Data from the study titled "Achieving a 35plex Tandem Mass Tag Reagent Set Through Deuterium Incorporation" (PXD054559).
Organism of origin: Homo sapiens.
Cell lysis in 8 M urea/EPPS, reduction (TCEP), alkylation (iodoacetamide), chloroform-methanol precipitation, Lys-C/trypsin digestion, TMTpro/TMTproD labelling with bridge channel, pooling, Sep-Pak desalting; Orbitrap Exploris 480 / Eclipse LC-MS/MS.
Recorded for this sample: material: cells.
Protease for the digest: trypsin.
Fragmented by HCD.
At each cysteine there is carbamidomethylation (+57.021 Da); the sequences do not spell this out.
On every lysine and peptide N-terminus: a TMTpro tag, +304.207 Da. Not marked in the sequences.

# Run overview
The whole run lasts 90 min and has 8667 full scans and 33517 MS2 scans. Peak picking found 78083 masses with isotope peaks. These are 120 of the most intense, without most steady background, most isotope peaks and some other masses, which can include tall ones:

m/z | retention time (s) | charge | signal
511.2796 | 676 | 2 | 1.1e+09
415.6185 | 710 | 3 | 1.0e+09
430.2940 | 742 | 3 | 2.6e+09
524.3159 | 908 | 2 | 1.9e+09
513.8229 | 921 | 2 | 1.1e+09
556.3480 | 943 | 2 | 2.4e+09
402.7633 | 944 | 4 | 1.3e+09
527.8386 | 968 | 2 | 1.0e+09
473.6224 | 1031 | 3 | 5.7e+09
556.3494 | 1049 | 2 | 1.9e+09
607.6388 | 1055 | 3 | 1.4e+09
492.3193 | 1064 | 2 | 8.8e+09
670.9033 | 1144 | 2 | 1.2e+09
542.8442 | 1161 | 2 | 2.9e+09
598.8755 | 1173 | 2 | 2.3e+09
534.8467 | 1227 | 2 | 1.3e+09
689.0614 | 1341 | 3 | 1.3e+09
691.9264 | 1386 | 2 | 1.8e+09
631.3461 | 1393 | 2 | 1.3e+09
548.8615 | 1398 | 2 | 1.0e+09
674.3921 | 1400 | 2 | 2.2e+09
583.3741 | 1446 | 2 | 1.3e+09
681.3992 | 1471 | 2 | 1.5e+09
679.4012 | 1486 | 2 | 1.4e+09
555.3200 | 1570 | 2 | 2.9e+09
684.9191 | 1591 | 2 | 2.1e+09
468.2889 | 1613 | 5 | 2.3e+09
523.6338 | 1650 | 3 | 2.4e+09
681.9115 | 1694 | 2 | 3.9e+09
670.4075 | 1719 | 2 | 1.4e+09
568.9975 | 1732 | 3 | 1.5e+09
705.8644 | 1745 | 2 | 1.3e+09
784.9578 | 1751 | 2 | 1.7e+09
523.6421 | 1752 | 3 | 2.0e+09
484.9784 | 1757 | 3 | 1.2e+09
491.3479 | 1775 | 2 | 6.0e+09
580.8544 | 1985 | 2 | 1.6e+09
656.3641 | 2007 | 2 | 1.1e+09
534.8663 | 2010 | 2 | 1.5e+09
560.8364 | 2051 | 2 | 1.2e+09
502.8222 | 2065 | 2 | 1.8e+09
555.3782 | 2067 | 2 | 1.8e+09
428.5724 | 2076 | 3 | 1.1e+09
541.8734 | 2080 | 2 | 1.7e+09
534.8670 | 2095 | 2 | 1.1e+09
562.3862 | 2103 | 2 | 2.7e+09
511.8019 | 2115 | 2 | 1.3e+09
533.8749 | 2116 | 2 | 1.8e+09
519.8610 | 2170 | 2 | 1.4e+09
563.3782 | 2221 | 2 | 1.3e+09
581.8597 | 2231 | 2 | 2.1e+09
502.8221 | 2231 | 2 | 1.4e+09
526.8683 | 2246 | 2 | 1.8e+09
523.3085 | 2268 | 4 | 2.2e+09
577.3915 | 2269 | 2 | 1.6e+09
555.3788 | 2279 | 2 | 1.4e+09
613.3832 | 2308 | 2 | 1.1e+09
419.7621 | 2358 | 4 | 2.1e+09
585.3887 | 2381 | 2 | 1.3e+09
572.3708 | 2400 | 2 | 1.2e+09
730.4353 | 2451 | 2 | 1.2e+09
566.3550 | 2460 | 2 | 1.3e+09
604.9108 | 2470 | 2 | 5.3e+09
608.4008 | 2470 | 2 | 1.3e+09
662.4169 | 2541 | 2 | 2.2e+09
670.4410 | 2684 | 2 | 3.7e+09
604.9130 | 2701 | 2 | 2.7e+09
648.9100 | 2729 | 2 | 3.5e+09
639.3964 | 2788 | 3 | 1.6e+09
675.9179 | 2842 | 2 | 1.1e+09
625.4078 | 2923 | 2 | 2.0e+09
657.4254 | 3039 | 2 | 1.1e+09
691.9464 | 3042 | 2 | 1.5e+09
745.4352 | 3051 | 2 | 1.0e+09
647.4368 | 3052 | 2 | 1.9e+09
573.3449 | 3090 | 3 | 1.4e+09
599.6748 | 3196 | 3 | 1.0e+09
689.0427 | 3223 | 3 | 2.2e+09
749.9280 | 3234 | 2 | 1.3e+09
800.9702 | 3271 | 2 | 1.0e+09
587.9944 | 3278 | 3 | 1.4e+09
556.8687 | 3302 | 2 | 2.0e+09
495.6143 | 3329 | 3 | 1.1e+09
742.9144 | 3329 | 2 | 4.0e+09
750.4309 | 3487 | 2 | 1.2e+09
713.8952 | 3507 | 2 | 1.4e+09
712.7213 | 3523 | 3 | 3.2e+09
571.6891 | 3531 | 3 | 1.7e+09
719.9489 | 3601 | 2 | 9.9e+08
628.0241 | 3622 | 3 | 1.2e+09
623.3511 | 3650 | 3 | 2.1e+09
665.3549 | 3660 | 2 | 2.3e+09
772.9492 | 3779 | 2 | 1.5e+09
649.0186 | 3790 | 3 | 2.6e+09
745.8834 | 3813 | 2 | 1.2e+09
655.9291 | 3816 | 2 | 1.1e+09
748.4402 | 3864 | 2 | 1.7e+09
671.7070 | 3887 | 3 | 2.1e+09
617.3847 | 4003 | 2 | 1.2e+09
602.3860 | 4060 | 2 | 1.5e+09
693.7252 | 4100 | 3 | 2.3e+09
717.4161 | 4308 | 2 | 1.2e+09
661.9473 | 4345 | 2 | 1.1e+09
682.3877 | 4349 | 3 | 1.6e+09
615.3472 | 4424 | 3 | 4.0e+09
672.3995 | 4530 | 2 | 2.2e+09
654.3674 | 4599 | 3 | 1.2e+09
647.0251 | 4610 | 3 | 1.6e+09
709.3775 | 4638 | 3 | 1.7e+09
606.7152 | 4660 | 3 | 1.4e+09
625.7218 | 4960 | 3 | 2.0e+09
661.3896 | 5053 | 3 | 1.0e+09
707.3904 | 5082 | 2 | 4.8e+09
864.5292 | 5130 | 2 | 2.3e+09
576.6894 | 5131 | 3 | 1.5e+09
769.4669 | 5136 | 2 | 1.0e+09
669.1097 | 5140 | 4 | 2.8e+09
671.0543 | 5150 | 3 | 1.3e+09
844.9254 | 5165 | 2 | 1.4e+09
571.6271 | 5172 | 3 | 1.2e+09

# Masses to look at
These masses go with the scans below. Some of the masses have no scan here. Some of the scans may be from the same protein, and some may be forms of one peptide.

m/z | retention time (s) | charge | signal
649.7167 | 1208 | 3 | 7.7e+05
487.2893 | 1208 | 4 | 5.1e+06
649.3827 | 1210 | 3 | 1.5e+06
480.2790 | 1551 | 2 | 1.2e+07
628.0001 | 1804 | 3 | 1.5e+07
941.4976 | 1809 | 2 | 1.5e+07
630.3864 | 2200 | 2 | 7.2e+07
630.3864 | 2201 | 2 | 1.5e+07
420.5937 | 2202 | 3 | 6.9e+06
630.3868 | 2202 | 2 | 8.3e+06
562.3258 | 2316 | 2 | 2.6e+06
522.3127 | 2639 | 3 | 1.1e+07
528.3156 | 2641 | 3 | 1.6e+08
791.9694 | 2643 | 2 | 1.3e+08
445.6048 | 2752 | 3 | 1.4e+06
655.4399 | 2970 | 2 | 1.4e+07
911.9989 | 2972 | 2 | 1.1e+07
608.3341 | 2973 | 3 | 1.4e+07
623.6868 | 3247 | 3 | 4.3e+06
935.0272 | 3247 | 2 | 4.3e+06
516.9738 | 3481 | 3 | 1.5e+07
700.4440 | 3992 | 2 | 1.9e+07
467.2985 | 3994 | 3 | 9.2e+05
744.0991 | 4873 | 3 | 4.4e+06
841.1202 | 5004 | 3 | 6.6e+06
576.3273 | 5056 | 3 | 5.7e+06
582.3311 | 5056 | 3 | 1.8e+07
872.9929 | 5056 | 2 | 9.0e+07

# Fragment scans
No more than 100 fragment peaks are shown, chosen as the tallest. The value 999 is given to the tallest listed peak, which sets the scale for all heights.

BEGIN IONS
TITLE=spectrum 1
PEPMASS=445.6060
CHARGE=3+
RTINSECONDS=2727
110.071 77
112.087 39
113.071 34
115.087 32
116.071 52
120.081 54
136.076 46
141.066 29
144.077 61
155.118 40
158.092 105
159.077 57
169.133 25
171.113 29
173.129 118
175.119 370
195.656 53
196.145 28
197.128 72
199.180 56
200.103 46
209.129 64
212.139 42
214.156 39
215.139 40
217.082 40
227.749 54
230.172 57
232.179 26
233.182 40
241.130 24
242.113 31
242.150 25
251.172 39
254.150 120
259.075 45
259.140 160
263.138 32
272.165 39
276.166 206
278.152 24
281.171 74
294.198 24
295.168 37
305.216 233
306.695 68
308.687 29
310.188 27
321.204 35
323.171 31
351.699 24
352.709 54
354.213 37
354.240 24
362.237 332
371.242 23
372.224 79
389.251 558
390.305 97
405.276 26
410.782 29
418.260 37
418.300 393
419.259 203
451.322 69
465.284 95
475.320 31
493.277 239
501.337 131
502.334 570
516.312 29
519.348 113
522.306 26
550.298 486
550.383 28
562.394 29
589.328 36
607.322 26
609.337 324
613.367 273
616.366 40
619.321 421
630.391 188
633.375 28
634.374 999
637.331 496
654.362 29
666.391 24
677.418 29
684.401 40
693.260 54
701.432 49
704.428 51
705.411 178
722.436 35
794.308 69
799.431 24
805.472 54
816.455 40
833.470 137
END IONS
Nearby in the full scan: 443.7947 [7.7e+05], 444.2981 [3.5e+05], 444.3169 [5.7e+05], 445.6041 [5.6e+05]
Peak assignments:
112.087  imm(R-NH3)
158.092  y1-NH3
175.119  y1
197.128  LT-H2O internal
200.103  AQ internal
214.156  QI-CO internal
215.139  LT internal
217.082  TD internal
242.150  QI internal
259.140  y2-NH3
276.166  y2
305.216  tag ion
306.695  y5-H2O 2+
371.242  y3-H2O
372.224  y3-NH3
389.251  y3
390.305  a1
418.300  b1
501.337  b2-H2O
502.334  y4
519.348  b2
613.367  y5-NH3
616.366  b3-H2O
630.391  y5
634.374  b3
677.418  a4
684.401  y6-NH3
701.432  y6
705.411  b4
799.431  y7-NH3
805.472  a5
816.455  y7
833.470  b5
First choice: LTDAQILTR
ID confidence: 99%
Source protein: Replication factor C subunit 2 (RFC2, P35250)

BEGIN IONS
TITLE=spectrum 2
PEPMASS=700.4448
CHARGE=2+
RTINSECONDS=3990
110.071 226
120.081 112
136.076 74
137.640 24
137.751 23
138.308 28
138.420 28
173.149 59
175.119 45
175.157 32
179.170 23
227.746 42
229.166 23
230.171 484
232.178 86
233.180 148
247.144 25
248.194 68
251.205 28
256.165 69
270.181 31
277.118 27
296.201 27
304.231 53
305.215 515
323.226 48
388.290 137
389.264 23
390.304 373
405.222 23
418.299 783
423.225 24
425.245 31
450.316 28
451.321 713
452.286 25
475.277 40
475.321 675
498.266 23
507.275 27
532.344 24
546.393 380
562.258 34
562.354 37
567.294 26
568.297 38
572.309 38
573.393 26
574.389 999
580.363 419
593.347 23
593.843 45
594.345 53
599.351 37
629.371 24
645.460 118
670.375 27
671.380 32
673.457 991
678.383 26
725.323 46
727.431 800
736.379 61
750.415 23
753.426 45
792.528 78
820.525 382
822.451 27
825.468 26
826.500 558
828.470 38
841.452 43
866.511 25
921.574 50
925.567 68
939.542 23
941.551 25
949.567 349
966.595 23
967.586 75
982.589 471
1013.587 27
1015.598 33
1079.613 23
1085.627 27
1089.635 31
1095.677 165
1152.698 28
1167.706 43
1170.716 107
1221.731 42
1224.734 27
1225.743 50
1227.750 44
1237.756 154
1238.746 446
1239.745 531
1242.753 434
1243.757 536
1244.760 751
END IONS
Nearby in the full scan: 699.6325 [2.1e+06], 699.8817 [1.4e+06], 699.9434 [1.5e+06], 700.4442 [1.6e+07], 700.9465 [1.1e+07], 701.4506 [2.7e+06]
Peak assignments:
120.081  imm(F)
247.144  VF internal
256.165  GVV internal
277.118  FE internal
305.215  tag ion
390.304  a1
418.299  b1
451.321  y1
475.321  b2
546.393  a3
562.354  y2-H2O
574.389  b3
580.363  y2
645.460  a4
673.457  b4
727.431  y3
792.528  a5
820.525  b5
826.500  y4
921.574  a6
925.567  y5
949.567  b6
982.589  y6
First choice: LGVVFEK
ID confidence: 99%
Source protein: Phosphatidylinositol 3,4,5-trisphosphate 5-phosphatase 2 (INPPL1, O15357)

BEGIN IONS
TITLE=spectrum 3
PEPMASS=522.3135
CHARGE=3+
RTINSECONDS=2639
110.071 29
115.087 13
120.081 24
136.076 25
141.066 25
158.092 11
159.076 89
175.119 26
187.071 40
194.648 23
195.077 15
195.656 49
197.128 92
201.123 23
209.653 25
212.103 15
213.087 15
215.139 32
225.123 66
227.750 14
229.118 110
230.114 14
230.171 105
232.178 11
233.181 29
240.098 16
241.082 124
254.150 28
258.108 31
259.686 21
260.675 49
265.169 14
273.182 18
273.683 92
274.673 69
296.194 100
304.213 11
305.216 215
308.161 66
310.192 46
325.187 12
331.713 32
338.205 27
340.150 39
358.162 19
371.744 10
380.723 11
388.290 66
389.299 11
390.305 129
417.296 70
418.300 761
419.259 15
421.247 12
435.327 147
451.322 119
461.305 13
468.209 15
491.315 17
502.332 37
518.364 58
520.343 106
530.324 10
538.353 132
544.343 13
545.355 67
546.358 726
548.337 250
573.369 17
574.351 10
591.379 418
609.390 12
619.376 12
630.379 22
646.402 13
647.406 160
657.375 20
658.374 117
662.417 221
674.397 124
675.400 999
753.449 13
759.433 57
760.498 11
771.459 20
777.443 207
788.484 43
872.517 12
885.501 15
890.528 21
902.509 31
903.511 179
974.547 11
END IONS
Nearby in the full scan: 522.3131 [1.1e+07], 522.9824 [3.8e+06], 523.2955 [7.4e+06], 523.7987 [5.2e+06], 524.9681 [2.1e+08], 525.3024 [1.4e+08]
Peak assignments:
141.066  AS[-18.0106] internal
159.076  DA-CO internal
187.071  DA internal
201.123  LD-CO internal
212.103  AAS[-18.0106] internal
229.118  LD internal
230.114  QE-CO internal
240.098  QE-H2O internal
258.108  QE internal
260.675  y2 2+
296.194  y3 2+
305.216  tag ion
331.713  y4 2+
340.150  ELD-H2O internal
358.162  ELD internal
390.305  a1
418.300  b1
451.322  y1
502.332  y2-H2O
518.364  a2
520.343  y2
546.358  b2
573.369  y3-H2O
574.351  y3-NH3
591.379  y3
647.406  a3
658.374  b3-NH3
662.417  y4
675.400  b3
759.433  y5-H2O
771.459  b4-NH3
777.443  y5
788.484  b4
872.517  y6-H2O
885.501  b5-H2O
890.528  y6
903.511  b5
974.547  b6
First choice: LQELDAAS[-18.0106]K
ID confidence: 90%
Source protein: Clathrin light chain B (CLTB, P09497)

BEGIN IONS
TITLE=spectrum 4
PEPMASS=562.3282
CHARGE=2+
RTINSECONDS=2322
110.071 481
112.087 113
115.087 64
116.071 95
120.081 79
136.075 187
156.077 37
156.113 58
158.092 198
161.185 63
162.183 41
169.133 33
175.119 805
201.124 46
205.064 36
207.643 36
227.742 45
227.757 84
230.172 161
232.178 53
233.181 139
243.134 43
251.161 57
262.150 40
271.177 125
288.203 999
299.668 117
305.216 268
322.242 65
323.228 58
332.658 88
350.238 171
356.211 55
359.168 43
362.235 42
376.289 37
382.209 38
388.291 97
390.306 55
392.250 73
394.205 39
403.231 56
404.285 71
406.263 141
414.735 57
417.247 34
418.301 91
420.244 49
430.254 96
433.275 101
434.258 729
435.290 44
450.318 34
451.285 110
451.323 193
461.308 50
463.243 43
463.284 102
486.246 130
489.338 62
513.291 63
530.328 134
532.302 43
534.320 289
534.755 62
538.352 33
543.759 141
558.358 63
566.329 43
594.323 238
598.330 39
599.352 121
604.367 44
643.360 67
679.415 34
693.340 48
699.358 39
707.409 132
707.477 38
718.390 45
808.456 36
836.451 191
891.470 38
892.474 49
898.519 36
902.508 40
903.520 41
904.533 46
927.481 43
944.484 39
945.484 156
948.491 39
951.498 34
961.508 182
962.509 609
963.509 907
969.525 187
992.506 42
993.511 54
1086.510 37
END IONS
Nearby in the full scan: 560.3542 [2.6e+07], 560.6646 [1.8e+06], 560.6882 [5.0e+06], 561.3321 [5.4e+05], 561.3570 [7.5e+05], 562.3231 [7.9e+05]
Peak assignments:
112.087  imm(R-NH3)
158.092  y1-NH3
175.119  y1
271.177  y2-NH3
288.203  y2
305.216  tag ion
406.263  b1
417.247  y3
435.290  a2
463.284  b2
530.328  y4
566.329  a3
594.323  b3
643.360  y5-H2O
679.415  a4
707.409  b4
718.390  y6
808.456  a5
836.451  b5
First choice: TGMLELR
ID confidence: 99%
Source protein: Arf-GAP with Rho-GAP domain, ANK repeat and PH domain-containing protein 3 (ARAP3, Q8WWN8)

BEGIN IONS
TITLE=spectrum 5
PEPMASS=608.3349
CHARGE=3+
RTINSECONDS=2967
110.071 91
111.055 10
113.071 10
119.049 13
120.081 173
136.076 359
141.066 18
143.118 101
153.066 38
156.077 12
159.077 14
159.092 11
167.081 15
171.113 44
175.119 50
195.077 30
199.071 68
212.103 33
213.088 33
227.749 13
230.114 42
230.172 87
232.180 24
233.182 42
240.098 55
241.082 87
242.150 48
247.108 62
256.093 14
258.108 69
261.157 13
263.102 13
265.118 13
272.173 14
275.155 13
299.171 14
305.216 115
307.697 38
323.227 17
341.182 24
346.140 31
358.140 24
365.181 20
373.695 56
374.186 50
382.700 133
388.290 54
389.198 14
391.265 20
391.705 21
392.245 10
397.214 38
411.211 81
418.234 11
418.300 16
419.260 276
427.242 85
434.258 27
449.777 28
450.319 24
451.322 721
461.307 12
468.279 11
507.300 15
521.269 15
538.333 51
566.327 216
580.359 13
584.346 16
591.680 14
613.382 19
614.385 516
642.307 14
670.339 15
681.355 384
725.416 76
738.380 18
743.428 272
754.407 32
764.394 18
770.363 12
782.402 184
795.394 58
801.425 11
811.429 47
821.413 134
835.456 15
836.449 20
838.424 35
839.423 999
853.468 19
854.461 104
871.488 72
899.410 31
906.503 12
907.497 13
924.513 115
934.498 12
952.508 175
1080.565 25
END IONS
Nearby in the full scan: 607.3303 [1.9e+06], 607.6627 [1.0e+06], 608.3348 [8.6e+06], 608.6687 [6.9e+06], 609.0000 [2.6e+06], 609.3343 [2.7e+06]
Peak assignments:
120.081  imm(F)
136.076  imm(Y)
141.066  TG-H2O internal
143.118  GL-CO internal
159.077  TG internal
171.113  GL internal
230.114  QE-CO internal
240.098  QE-H2O internal
242.150  LQ internal
258.108  QE internal
263.102  FD internal
299.171  GLQ internal
305.216  tag ion
307.697  y2 2+
391.265  a1
419.260  b1
427.242  y4-H2O 2+
451.322  y1
538.333  a2
566.327  b2
614.385  y2
681.355  b3
725.416  y3-H2O
743.428  y3
754.407  a4
764.394  b4-H2O
782.402  b4
811.429  a5
821.413  b5-H2O
839.423  b5
853.468  y4-H2O
854.461  y4-NH3
871.488  y4
924.513  a6
934.498  b6-H2O
952.508  b6
1080.565  b7
First choice: NFDTGLQEYK
ID confidence: 99%
Source protein: Occludin (OCLN, Q16625)

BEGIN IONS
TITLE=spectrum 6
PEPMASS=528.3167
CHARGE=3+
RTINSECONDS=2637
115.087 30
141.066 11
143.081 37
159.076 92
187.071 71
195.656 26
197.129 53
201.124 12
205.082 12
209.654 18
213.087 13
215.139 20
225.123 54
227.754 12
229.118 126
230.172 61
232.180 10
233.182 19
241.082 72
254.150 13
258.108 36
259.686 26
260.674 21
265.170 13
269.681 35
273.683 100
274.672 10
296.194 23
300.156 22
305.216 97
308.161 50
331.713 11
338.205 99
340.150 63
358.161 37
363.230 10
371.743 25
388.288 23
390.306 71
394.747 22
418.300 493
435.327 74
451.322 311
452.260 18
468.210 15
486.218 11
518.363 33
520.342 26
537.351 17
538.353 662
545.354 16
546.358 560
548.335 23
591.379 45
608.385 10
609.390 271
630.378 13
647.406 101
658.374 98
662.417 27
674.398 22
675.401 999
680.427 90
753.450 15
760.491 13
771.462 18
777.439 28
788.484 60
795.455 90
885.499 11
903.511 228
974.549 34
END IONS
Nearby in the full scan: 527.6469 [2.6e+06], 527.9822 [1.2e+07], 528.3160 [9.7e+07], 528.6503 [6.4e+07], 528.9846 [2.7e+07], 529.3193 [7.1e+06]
Compared with scan 3, this peptide measures about 18.01 Da heavier. Recurring here: that scan's b1, b2, b3, b4, b5, b6 and y1. Shifted by that mass, divided by the ion's charge: that scan's y2 to 538.353, y2 2+ to 269.681, y3 to 609.390, y4 to 680.427, y5 to 795.455.
Peak assignments:
115.087  AA-CO internal
141.066  AS-H2O internal
143.081  AA internal
159.076  AS internal
187.071  DA internal
201.124  LD-CO internal
229.118  LD internal
258.108  QE internal
260.674  y2-H2O 2+
269.681  y2 2+
296.194  y3-H2O 2+
300.156  LDA internal
305.216  tag ion
331.713  y4-H2O 2+
340.150  ELD-H2O internal
358.161  ELD internal
390.306  a1
418.300  b1
451.322  y1
486.218  QELD internal
518.363  a2
520.342  y2-H2O
538.353  y2
546.358  b2
591.379  y3-H2O
609.390  y3
647.406  a3
658.374  b3-NH3
662.417  y4-H2O
675.401  b3
680.427  y4
760.491  a4
771.462  b4-NH3
777.439  y5-H2O
788.484  b4
795.455  y5
885.499  b5-H2O
903.511  b5
974.549  b6
First choice: LQELDAASK
ID confidence: 99%
Source protein: Clathrin light chain B (CLTB, P09497)

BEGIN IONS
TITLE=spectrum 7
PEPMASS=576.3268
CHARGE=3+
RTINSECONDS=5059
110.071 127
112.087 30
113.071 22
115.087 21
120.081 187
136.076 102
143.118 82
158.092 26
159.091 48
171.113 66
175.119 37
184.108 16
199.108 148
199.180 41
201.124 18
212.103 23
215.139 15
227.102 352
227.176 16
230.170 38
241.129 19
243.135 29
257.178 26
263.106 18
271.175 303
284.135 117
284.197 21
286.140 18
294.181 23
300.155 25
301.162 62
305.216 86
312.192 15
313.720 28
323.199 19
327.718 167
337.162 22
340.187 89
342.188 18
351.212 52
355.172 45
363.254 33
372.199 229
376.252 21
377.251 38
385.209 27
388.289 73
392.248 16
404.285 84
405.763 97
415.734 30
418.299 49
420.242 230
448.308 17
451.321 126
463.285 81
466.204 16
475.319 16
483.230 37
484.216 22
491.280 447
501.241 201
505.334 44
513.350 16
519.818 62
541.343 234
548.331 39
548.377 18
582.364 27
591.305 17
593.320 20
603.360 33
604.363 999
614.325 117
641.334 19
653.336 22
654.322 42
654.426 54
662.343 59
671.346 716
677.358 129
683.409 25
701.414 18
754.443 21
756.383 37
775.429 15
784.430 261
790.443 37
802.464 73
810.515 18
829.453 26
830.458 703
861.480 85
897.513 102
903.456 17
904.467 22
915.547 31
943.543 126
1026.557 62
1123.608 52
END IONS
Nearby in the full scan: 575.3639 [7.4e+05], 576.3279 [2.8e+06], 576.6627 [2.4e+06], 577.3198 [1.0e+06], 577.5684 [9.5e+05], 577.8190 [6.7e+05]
Peak assignments:
112.087  imm(R-NH3)
143.118  LG-CO internal
158.092  y1-NH3
171.113  LG internal
175.119  y1
199.108  PE-CO internal
199.180  LL-CO internal
215.139  EL-CO internal
227.102  PE internal
227.176  LL internal
243.135  EL internal
284.135  y3-NH3
284.197  LLG internal
300.155  GLE internal
301.162  y3
305.216  tag ion
340.187  LPE internal
355.172  y4-NH3
372.199  y4
392.248  a1
420.242  b1
463.285  a2
483.230  y5-H2O
484.216  y5-NH3
491.280  b2
501.241  y5
604.363  b3
614.325  y6
653.336  y7-H2O
654.322  y7-NH3
671.346  y7
683.409  b4-H2O
701.414  b4
784.430  y8
802.464  a5
830.458  b5
897.513  y9
915.547  a6
943.543  b6
1026.557  y10
1123.608  y11
First choice: DALPELLGLEAGS[-18.0106]R
ID confidence: 90%
Source protein: Ribosome biogenesis protein SLX9 homolog (SLX9, Q9NSI2)

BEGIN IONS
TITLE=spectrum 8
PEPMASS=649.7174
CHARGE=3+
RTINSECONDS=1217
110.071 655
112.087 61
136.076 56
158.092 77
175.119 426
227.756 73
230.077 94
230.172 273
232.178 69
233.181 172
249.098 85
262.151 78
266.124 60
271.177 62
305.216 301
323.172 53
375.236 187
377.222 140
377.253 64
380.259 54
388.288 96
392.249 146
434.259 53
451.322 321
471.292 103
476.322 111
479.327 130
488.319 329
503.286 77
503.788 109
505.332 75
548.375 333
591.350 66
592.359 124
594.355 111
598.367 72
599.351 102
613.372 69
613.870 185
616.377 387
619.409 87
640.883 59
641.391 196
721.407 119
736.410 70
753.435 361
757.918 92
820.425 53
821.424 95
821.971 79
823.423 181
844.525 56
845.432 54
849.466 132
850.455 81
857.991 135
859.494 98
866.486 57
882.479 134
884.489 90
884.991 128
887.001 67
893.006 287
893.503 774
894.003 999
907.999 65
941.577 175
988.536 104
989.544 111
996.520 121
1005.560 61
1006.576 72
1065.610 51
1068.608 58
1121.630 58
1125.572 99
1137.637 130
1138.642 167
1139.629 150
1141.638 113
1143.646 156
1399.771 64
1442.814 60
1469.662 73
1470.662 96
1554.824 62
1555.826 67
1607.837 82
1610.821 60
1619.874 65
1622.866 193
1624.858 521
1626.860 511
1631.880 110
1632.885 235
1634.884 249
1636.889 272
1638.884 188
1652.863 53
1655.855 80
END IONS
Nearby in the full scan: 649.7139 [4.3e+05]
Peak assignments:
112.087  imm(R-NH3)
305.216  tag ion
392.249  b1
451.322  y1
471.292  y6 2+
503.286  b6 2+
503.788  b6 2+ 13C
505.332  b2
548.375  y2
592.359  b3
613.372  y8 2+
613.870  y8 2+ 13C
619.409  y3
721.407  b4
844.525  y5
849.466  b5
941.577  y6
988.536  b6-NH3
989.544  b6-NH3 13C
1005.560  b6
First choice: SISEQRPPQAPK as its M+1 isotope
ID confidence: 90%
Source protein: NHS-like protein 3 (NHSL3, Q9P206)

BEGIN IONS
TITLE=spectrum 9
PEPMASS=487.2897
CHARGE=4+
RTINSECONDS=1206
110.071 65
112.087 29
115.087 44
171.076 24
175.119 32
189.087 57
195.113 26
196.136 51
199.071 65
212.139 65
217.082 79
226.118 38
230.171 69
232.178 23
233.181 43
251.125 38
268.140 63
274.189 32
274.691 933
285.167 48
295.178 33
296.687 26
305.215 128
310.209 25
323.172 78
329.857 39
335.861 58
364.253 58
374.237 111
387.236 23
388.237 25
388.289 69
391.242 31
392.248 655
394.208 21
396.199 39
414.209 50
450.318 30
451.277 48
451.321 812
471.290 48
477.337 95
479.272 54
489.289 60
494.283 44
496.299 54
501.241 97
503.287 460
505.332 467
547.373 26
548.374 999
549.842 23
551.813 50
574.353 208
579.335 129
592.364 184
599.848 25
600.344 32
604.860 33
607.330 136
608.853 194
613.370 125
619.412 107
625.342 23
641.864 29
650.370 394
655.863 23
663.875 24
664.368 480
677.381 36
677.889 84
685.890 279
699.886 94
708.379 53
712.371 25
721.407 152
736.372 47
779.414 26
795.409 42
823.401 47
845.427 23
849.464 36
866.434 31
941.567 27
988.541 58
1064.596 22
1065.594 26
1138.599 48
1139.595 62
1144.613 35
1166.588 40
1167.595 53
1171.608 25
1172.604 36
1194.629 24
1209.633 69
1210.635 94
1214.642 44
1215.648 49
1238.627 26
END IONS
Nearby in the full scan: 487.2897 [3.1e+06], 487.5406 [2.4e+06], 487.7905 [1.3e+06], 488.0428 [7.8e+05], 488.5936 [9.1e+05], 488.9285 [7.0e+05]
Peak assignments:
112.087  imm(R-NH3)
189.087  SE-CO internal
195.113  PP internal
199.071  SE-H2O internal
217.082  SE internal
226.118  PQ internal
274.691  y2 2+
285.167  QR internal
305.215  tag ion
310.209  y3 2+
323.172  PPQ internal
364.253  a1
374.237  y4 2+
392.248  b1
394.208  PPQA internal
396.199  EQR-H2O internal
414.209  EQR internal
451.321  y1
471.290  y6 2+
477.337  a2
479.272  QRPP internal
494.283  b6-H2O 2+
501.241  SEQR internal
503.287  b6 2+
505.332  b2
548.374  y2
551.813  b7 2+
574.353  b3-H2O
592.364  b3
600.344  b8 2+
604.860  y8-NH3 2+
613.370  y8 2+
619.412  y3
664.368  b9 2+
677.889  y9 2+
699.886  b10 2+
721.407  b4
849.464  b5
941.567  y6
988.541  b6-NH3
First choice: SISEQRPPQAPK
ID confidence: 99%
Source protein: NHS-like protein 3 (NHSL3, Q9P206)

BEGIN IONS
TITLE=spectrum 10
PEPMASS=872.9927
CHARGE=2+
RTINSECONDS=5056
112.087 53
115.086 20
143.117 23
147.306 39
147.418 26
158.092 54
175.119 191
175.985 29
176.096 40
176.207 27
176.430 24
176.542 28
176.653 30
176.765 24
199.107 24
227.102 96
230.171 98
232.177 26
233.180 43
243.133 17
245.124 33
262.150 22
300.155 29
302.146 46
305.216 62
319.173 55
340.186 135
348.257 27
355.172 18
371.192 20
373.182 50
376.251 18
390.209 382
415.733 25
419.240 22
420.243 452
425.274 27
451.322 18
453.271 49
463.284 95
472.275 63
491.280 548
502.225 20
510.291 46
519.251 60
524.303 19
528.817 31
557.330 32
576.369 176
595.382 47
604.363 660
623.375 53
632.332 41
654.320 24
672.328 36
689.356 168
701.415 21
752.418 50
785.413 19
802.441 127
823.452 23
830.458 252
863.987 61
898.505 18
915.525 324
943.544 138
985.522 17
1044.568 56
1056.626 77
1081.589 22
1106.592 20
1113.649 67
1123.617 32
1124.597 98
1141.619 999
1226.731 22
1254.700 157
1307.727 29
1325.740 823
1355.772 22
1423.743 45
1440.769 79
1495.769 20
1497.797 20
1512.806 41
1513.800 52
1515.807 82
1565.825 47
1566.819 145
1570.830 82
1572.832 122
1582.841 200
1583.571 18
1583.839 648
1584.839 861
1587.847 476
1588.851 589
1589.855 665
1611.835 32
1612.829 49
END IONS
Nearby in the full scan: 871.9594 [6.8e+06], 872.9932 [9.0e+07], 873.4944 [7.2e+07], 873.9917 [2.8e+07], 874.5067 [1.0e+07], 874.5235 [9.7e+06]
Compared with scan 7, this peptide measures about 18.01 Da heavier. Recurring here: scan 7's b1, b2, b3, b4, b5, b6 and y1. Moved by the same mass: that scan's y3 to 319.173, y4 to 390.209, y5 to 519.251, y6 to 632.332, y7 to 689.356.
Peak assignments:
112.087  imm(R-NH3)
158.092  y1-NH3
175.119  y1
199.107  PE-CO internal
227.102  PE internal
243.133  EL internal
245.124  y2-NH3
262.150  y2
300.155  GLE internal
302.146  y3-NH3
305.216  tag ion
319.173  y3
340.186  LPE internal
371.192  GLEA internal
373.182  y4-NH3
390.209  y4
420.243  b1
453.271  LPEL internal
463.284  a2
491.280  b2
502.225  y5-NH3
510.291  PELLG internal
519.251  y5
576.369  a3
604.363  b3
623.375  PELLGL internal
632.332  y6
672.328  y7-NH3
689.356  y7
701.415  b4
785.413  y8-NH3
802.441  y8
830.458  b5
863.987  precursor-H2O 2+
898.505  y9-NH3
915.525  y9
943.544  b6
1044.568  y10
1056.626  b7
1113.649  b8
1123.617  y11-H2O
1124.597  y11-NH3
1141.619  y11
1226.731  b9
1254.700  y12
1307.727  y13-H2O
1325.740  y13
1355.772  b10
First choice: DALPELLGLEAGSR
ID confidence: 99%
Source protein: Ribosome biogenesis protein SLX9 homolog (SLX9, Q9NSI2)

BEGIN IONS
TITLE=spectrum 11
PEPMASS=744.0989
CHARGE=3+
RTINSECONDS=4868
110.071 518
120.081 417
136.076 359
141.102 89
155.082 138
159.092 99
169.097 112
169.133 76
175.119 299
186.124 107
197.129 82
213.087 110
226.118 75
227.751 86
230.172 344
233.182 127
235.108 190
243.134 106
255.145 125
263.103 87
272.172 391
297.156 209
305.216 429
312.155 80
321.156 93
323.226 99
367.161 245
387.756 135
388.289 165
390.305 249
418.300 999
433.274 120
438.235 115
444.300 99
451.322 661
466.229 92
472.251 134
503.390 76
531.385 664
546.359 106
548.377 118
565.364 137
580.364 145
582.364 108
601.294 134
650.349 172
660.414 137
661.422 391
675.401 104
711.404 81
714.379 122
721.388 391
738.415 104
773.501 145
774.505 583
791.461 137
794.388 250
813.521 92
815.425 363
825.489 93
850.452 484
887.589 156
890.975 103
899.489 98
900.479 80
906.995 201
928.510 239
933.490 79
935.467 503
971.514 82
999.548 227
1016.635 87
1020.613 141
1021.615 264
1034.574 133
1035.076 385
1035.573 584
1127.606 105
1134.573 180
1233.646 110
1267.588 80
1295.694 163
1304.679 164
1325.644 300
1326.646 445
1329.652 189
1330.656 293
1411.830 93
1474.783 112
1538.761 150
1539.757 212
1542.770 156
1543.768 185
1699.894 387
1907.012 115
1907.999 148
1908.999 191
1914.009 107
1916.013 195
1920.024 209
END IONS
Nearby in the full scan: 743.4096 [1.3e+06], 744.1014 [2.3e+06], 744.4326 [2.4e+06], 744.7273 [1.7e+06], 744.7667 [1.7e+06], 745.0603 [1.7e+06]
Peak assignments:
136.076  imm(Y)
305.216  tag ion
390.305  a1
418.300  b1
451.322  y1
503.390  a2
531.385  b2
565.364  y2
738.415  precursor-NH3 3+
813.521  b5
850.452  y13 2+
900.479  y5
906.995  y14 2+
971.514  y6
1134.573  y7
1233.646  y8
1304.679  y9
1474.783  y11
1699.894  y13
First choice: LLPQGLAVYASPENK and a sodium ion in place of a proton (+21.982 Da), position not fixed by the fragments
ID confidence: 90%
Source protein: Large ribosomal subunit protein bL9m (MRPL9, Q9BYD2)

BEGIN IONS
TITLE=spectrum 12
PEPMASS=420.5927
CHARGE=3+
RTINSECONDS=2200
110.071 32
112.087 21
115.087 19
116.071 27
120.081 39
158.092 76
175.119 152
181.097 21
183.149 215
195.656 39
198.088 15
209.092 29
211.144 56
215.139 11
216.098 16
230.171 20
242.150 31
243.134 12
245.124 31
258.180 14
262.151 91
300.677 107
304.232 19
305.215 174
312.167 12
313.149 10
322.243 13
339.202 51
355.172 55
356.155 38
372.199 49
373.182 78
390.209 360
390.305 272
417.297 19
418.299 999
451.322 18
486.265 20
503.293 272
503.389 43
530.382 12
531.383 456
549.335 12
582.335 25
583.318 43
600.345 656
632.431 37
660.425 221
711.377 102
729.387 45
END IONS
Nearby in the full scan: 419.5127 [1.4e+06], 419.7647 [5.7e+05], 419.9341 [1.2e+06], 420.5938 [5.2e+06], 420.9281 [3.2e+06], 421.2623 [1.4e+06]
Peak assignments:
112.087  imm(R-NH3)
158.092  y1-NH3
175.119  y1
183.149  PI-CO internal
198.088  QS-H2O internal
211.144  PI internal
215.139  IE-CO internal
216.098  QS internal
242.150  IQ internal
243.134  IE internal
245.124  y2-NH3
262.151  y2
300.677  y5 2+
305.215  tag ion
339.202  PIQ internal
372.199  y3-H2O
373.182  y3-NH3
390.209  y3
390.305  a1
418.299  b1
486.265  y4-NH3
503.293  y4
503.389  a2
531.383  b2
582.335  y5-H2O
583.318  y5-NH3
600.345  y5
632.431  a3
660.425  b3
711.377  y6-H2O
729.387  y6
First choice: IIEPIQSR
ID confidence: 99%
Source protein: Replication factor C subunit 2 (RFC2, P35250)

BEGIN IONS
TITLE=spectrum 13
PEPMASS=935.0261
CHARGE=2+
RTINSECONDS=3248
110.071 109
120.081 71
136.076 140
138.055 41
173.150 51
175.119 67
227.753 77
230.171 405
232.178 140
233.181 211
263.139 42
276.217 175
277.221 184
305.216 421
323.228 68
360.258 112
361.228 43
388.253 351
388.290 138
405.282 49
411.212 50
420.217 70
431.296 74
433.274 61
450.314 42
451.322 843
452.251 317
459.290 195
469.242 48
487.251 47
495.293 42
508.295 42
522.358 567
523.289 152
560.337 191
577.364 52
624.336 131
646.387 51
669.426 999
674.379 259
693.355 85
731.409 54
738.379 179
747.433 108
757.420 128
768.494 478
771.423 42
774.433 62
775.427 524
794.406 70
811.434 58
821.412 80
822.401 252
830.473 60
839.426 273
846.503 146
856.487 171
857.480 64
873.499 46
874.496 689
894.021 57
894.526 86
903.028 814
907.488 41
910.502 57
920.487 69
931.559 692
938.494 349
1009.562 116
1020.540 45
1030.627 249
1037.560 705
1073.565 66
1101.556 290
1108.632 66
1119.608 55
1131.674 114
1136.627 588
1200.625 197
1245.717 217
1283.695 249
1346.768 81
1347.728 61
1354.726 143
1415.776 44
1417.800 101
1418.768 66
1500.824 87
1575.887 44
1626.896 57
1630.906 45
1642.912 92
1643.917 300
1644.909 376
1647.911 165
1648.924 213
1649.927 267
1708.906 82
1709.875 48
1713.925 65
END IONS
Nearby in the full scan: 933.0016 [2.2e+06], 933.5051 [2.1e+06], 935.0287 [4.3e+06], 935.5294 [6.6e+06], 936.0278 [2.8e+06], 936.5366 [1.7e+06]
Peak assignments:
120.081  imm(F)
136.076  imm(Y)
305.216  tag ion
451.322  y1
452.251  b1
459.290  b2-CH4SO
495.293  a2
522.358  y2
523.289  b2
560.337  b3-CH4SO
624.336  b3
669.426  y3
674.379  b4-CH4SO
738.379  b4
768.494  y4
775.427  b5-CH4SO
811.434  a5
821.412  b5-H2O
822.401  b5-NH3
839.426  b5
874.496  b6-CH4SO
903.028  precursor-CH4SO 2+
910.502  a6
920.487  b6-H2O
931.559  y5
938.494  b6
1030.627  y6
1037.560  b7-CH4SO
1073.565  a7
1101.556  b7
1131.674  y7
1136.627  b8-CH4SO
1200.625  b8
1245.717  y8
1283.695  b9-CH4SO
1346.768  y9
1354.726  b10-CH4SO
1417.800  y10
First choice: M[+15.9949]ATNTVYVFAK
ID confidence: 99%
Source protein: DNA-directed RNA polymerase II subunit RPB2 (POLR2B, P30876)

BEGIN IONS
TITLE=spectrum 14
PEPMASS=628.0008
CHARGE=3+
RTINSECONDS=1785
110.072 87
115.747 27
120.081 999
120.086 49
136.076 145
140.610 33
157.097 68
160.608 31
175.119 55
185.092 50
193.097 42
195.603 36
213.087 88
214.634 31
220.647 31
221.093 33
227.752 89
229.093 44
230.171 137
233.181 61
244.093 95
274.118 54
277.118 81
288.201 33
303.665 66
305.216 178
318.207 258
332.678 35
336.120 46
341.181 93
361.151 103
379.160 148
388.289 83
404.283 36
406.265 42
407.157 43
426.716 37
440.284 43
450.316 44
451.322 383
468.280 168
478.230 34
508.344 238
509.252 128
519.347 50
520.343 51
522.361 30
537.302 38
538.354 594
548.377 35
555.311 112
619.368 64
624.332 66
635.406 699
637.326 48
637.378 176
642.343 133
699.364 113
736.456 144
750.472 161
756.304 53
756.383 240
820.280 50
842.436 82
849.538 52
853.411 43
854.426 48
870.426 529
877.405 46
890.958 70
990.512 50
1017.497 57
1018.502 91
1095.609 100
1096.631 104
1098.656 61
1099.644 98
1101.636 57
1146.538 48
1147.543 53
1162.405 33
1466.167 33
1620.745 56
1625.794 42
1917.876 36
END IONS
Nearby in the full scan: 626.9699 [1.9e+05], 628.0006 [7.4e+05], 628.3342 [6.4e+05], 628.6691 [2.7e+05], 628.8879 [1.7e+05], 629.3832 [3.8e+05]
Peak assignments:
120.081  imm(F)
136.076  imm(Y)
157.097  PS-CO internal
185.092  PS internal
229.093  GGN internal
277.118  FE internal
305.216  tag ion
318.207  y3 2+
440.284  a1
451.322  y1
468.280  b1
520.343  y2-H2O
537.302  b2-H2O
538.354  y2
555.311  b2
624.332  b3-H2O
635.406  y3
642.343  b3
699.364  b4
736.456  y4
756.383  b5
842.436  a6
853.411  b6-NH3
870.426  b6
1017.497  b7
1146.538  b8
1147.543  b8 13C
First choice: YSSGGNFETPSK
ID confidence: 99%
Source protein: Occludin (OCLN, Q16625)

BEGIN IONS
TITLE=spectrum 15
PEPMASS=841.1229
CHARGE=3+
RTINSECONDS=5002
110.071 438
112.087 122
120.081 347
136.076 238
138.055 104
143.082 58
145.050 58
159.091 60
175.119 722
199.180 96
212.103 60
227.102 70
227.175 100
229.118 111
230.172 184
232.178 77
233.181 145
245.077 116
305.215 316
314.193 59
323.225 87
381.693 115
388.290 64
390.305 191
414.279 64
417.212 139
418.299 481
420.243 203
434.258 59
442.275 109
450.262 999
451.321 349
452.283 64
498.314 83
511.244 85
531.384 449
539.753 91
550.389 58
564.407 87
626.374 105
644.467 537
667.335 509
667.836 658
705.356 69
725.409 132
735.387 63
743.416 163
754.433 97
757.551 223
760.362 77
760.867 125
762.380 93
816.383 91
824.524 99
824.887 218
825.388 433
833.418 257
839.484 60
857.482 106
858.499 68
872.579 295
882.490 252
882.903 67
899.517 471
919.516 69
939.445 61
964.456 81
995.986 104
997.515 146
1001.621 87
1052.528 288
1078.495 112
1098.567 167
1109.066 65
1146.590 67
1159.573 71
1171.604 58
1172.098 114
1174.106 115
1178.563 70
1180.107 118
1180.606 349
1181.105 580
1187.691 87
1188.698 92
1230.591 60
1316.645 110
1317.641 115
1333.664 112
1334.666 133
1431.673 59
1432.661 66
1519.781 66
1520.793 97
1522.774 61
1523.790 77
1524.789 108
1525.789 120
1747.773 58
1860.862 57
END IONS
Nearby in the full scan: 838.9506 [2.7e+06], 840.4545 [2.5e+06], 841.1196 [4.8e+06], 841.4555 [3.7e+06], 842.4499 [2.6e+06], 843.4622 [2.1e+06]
Peak assignments:
112.087  imm(R-NH3)
175.119  y1
305.215  tag ion
314.193  y2-NH3
390.305  a1
418.299  b1
450.262  y8 2+
498.314  y4-NH3
531.384  b2
626.374  y5-NH3
644.467  b3
667.335  y12 2+
667.836  y12 2+ 13C
754.433  y6-NH3
757.551  b4
760.362  y14 2+
760.867  y14 2+ 13C
816.383  y15-NH3 2+
824.887  y15 2+
825.388  y15 2+ 13C
872.579  b5
882.490  y8-NH3
899.517  y8
997.515  y9-NH3
1001.621  b6
1098.567  y10-NH3
1187.691  b8
1188.698  b8 13C
1316.645  y12-NH3
1317.641  y12-NH3 13C
1333.664  y12
1334.666  y12 13C
1431.673  y13-NH3
First choice: IIILDEADSMTDGAQQALRR as its M+1 isotope
ID confidence: 90%
Source protein: Replication factor C subunit 2 (RFC2, P35250)

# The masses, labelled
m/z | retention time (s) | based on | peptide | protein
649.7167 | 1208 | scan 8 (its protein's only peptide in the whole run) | SISEQRPPQAPK as its M+1 isotope | NHSL3 (rests on one peptide)
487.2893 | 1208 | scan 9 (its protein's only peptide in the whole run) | SISEQRPPQAPK | NHSL3 (rests on one peptide)
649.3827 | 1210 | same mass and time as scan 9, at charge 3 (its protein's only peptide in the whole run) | SISEQRPPQAPK | NHSL3 (rests on one peptide)
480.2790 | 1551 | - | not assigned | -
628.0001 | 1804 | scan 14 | YSSGGNFETPSK | OCLN
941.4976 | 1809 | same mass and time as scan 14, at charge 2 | YSSGGNFETPSK | OCLN
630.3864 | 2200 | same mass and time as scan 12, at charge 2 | IIEPIQSR | RFC2
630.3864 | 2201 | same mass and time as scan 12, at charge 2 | IIEPIQSR | RFC2
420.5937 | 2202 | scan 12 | IIEPIQSR | RFC2
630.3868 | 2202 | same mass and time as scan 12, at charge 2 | IIEPIQSR | RFC2
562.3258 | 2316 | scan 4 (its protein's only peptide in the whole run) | TGMLELR | ARAP3 (rests on one peptide)
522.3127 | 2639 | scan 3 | LQELDAAS[-18.0106]K | CLTB
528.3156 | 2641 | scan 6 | LQELDAASK | CLTB
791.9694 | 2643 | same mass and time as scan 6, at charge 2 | LQELDAASK | CLTB
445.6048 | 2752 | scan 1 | LTDAQILTR | RFC2
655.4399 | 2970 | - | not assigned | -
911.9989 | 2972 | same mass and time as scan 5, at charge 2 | NFDTGLQEYK | OCLN
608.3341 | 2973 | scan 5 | NFDTGLQEYK | OCLN
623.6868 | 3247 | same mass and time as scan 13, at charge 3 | M[+15.9949]ATNTVYVFAK | POLR2B
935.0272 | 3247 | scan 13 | M[+15.9949]ATNTVYVFAK | POLR2B
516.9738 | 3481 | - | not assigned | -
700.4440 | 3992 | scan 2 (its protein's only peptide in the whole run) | LGVVFEK | INPPL1 (rests on one peptide)
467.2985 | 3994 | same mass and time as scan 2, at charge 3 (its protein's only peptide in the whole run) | LGVVFEK | INPPL1 (rests on one peptide)
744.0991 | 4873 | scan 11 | LLPQGLAVYASPENK and a sodium ion in place of a proton (+21.982 Da), position not fixed by the fragments | MRPL9
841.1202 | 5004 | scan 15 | IIILDEADSMTDGAQQALRR as its M+1 isotope | RFC2
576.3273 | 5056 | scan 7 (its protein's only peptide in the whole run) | DALPELLGLEAGS[-18.0106]R | SLX9 (rests on one peptide)
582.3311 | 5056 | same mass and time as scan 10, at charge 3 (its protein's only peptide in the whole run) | DALPELLGLEAGSR | SLX9 (rests on one peptide)
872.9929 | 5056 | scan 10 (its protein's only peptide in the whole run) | DALPELLGLEAGSR | SLX9 (rests on one peptide)

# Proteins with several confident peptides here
- Scans 1, 12 and 15: 3 peptides of Replication factor C subunit 2 (RFC2, P35250). These scans cover residues 137-156, 177-184 and 193-201 of its 354 residues.
- Scans 5 and 14: 2 peptides of Occludin (OCLN, Q16625). These scans cover residues 368-379 and 435-444 of its 522 residues.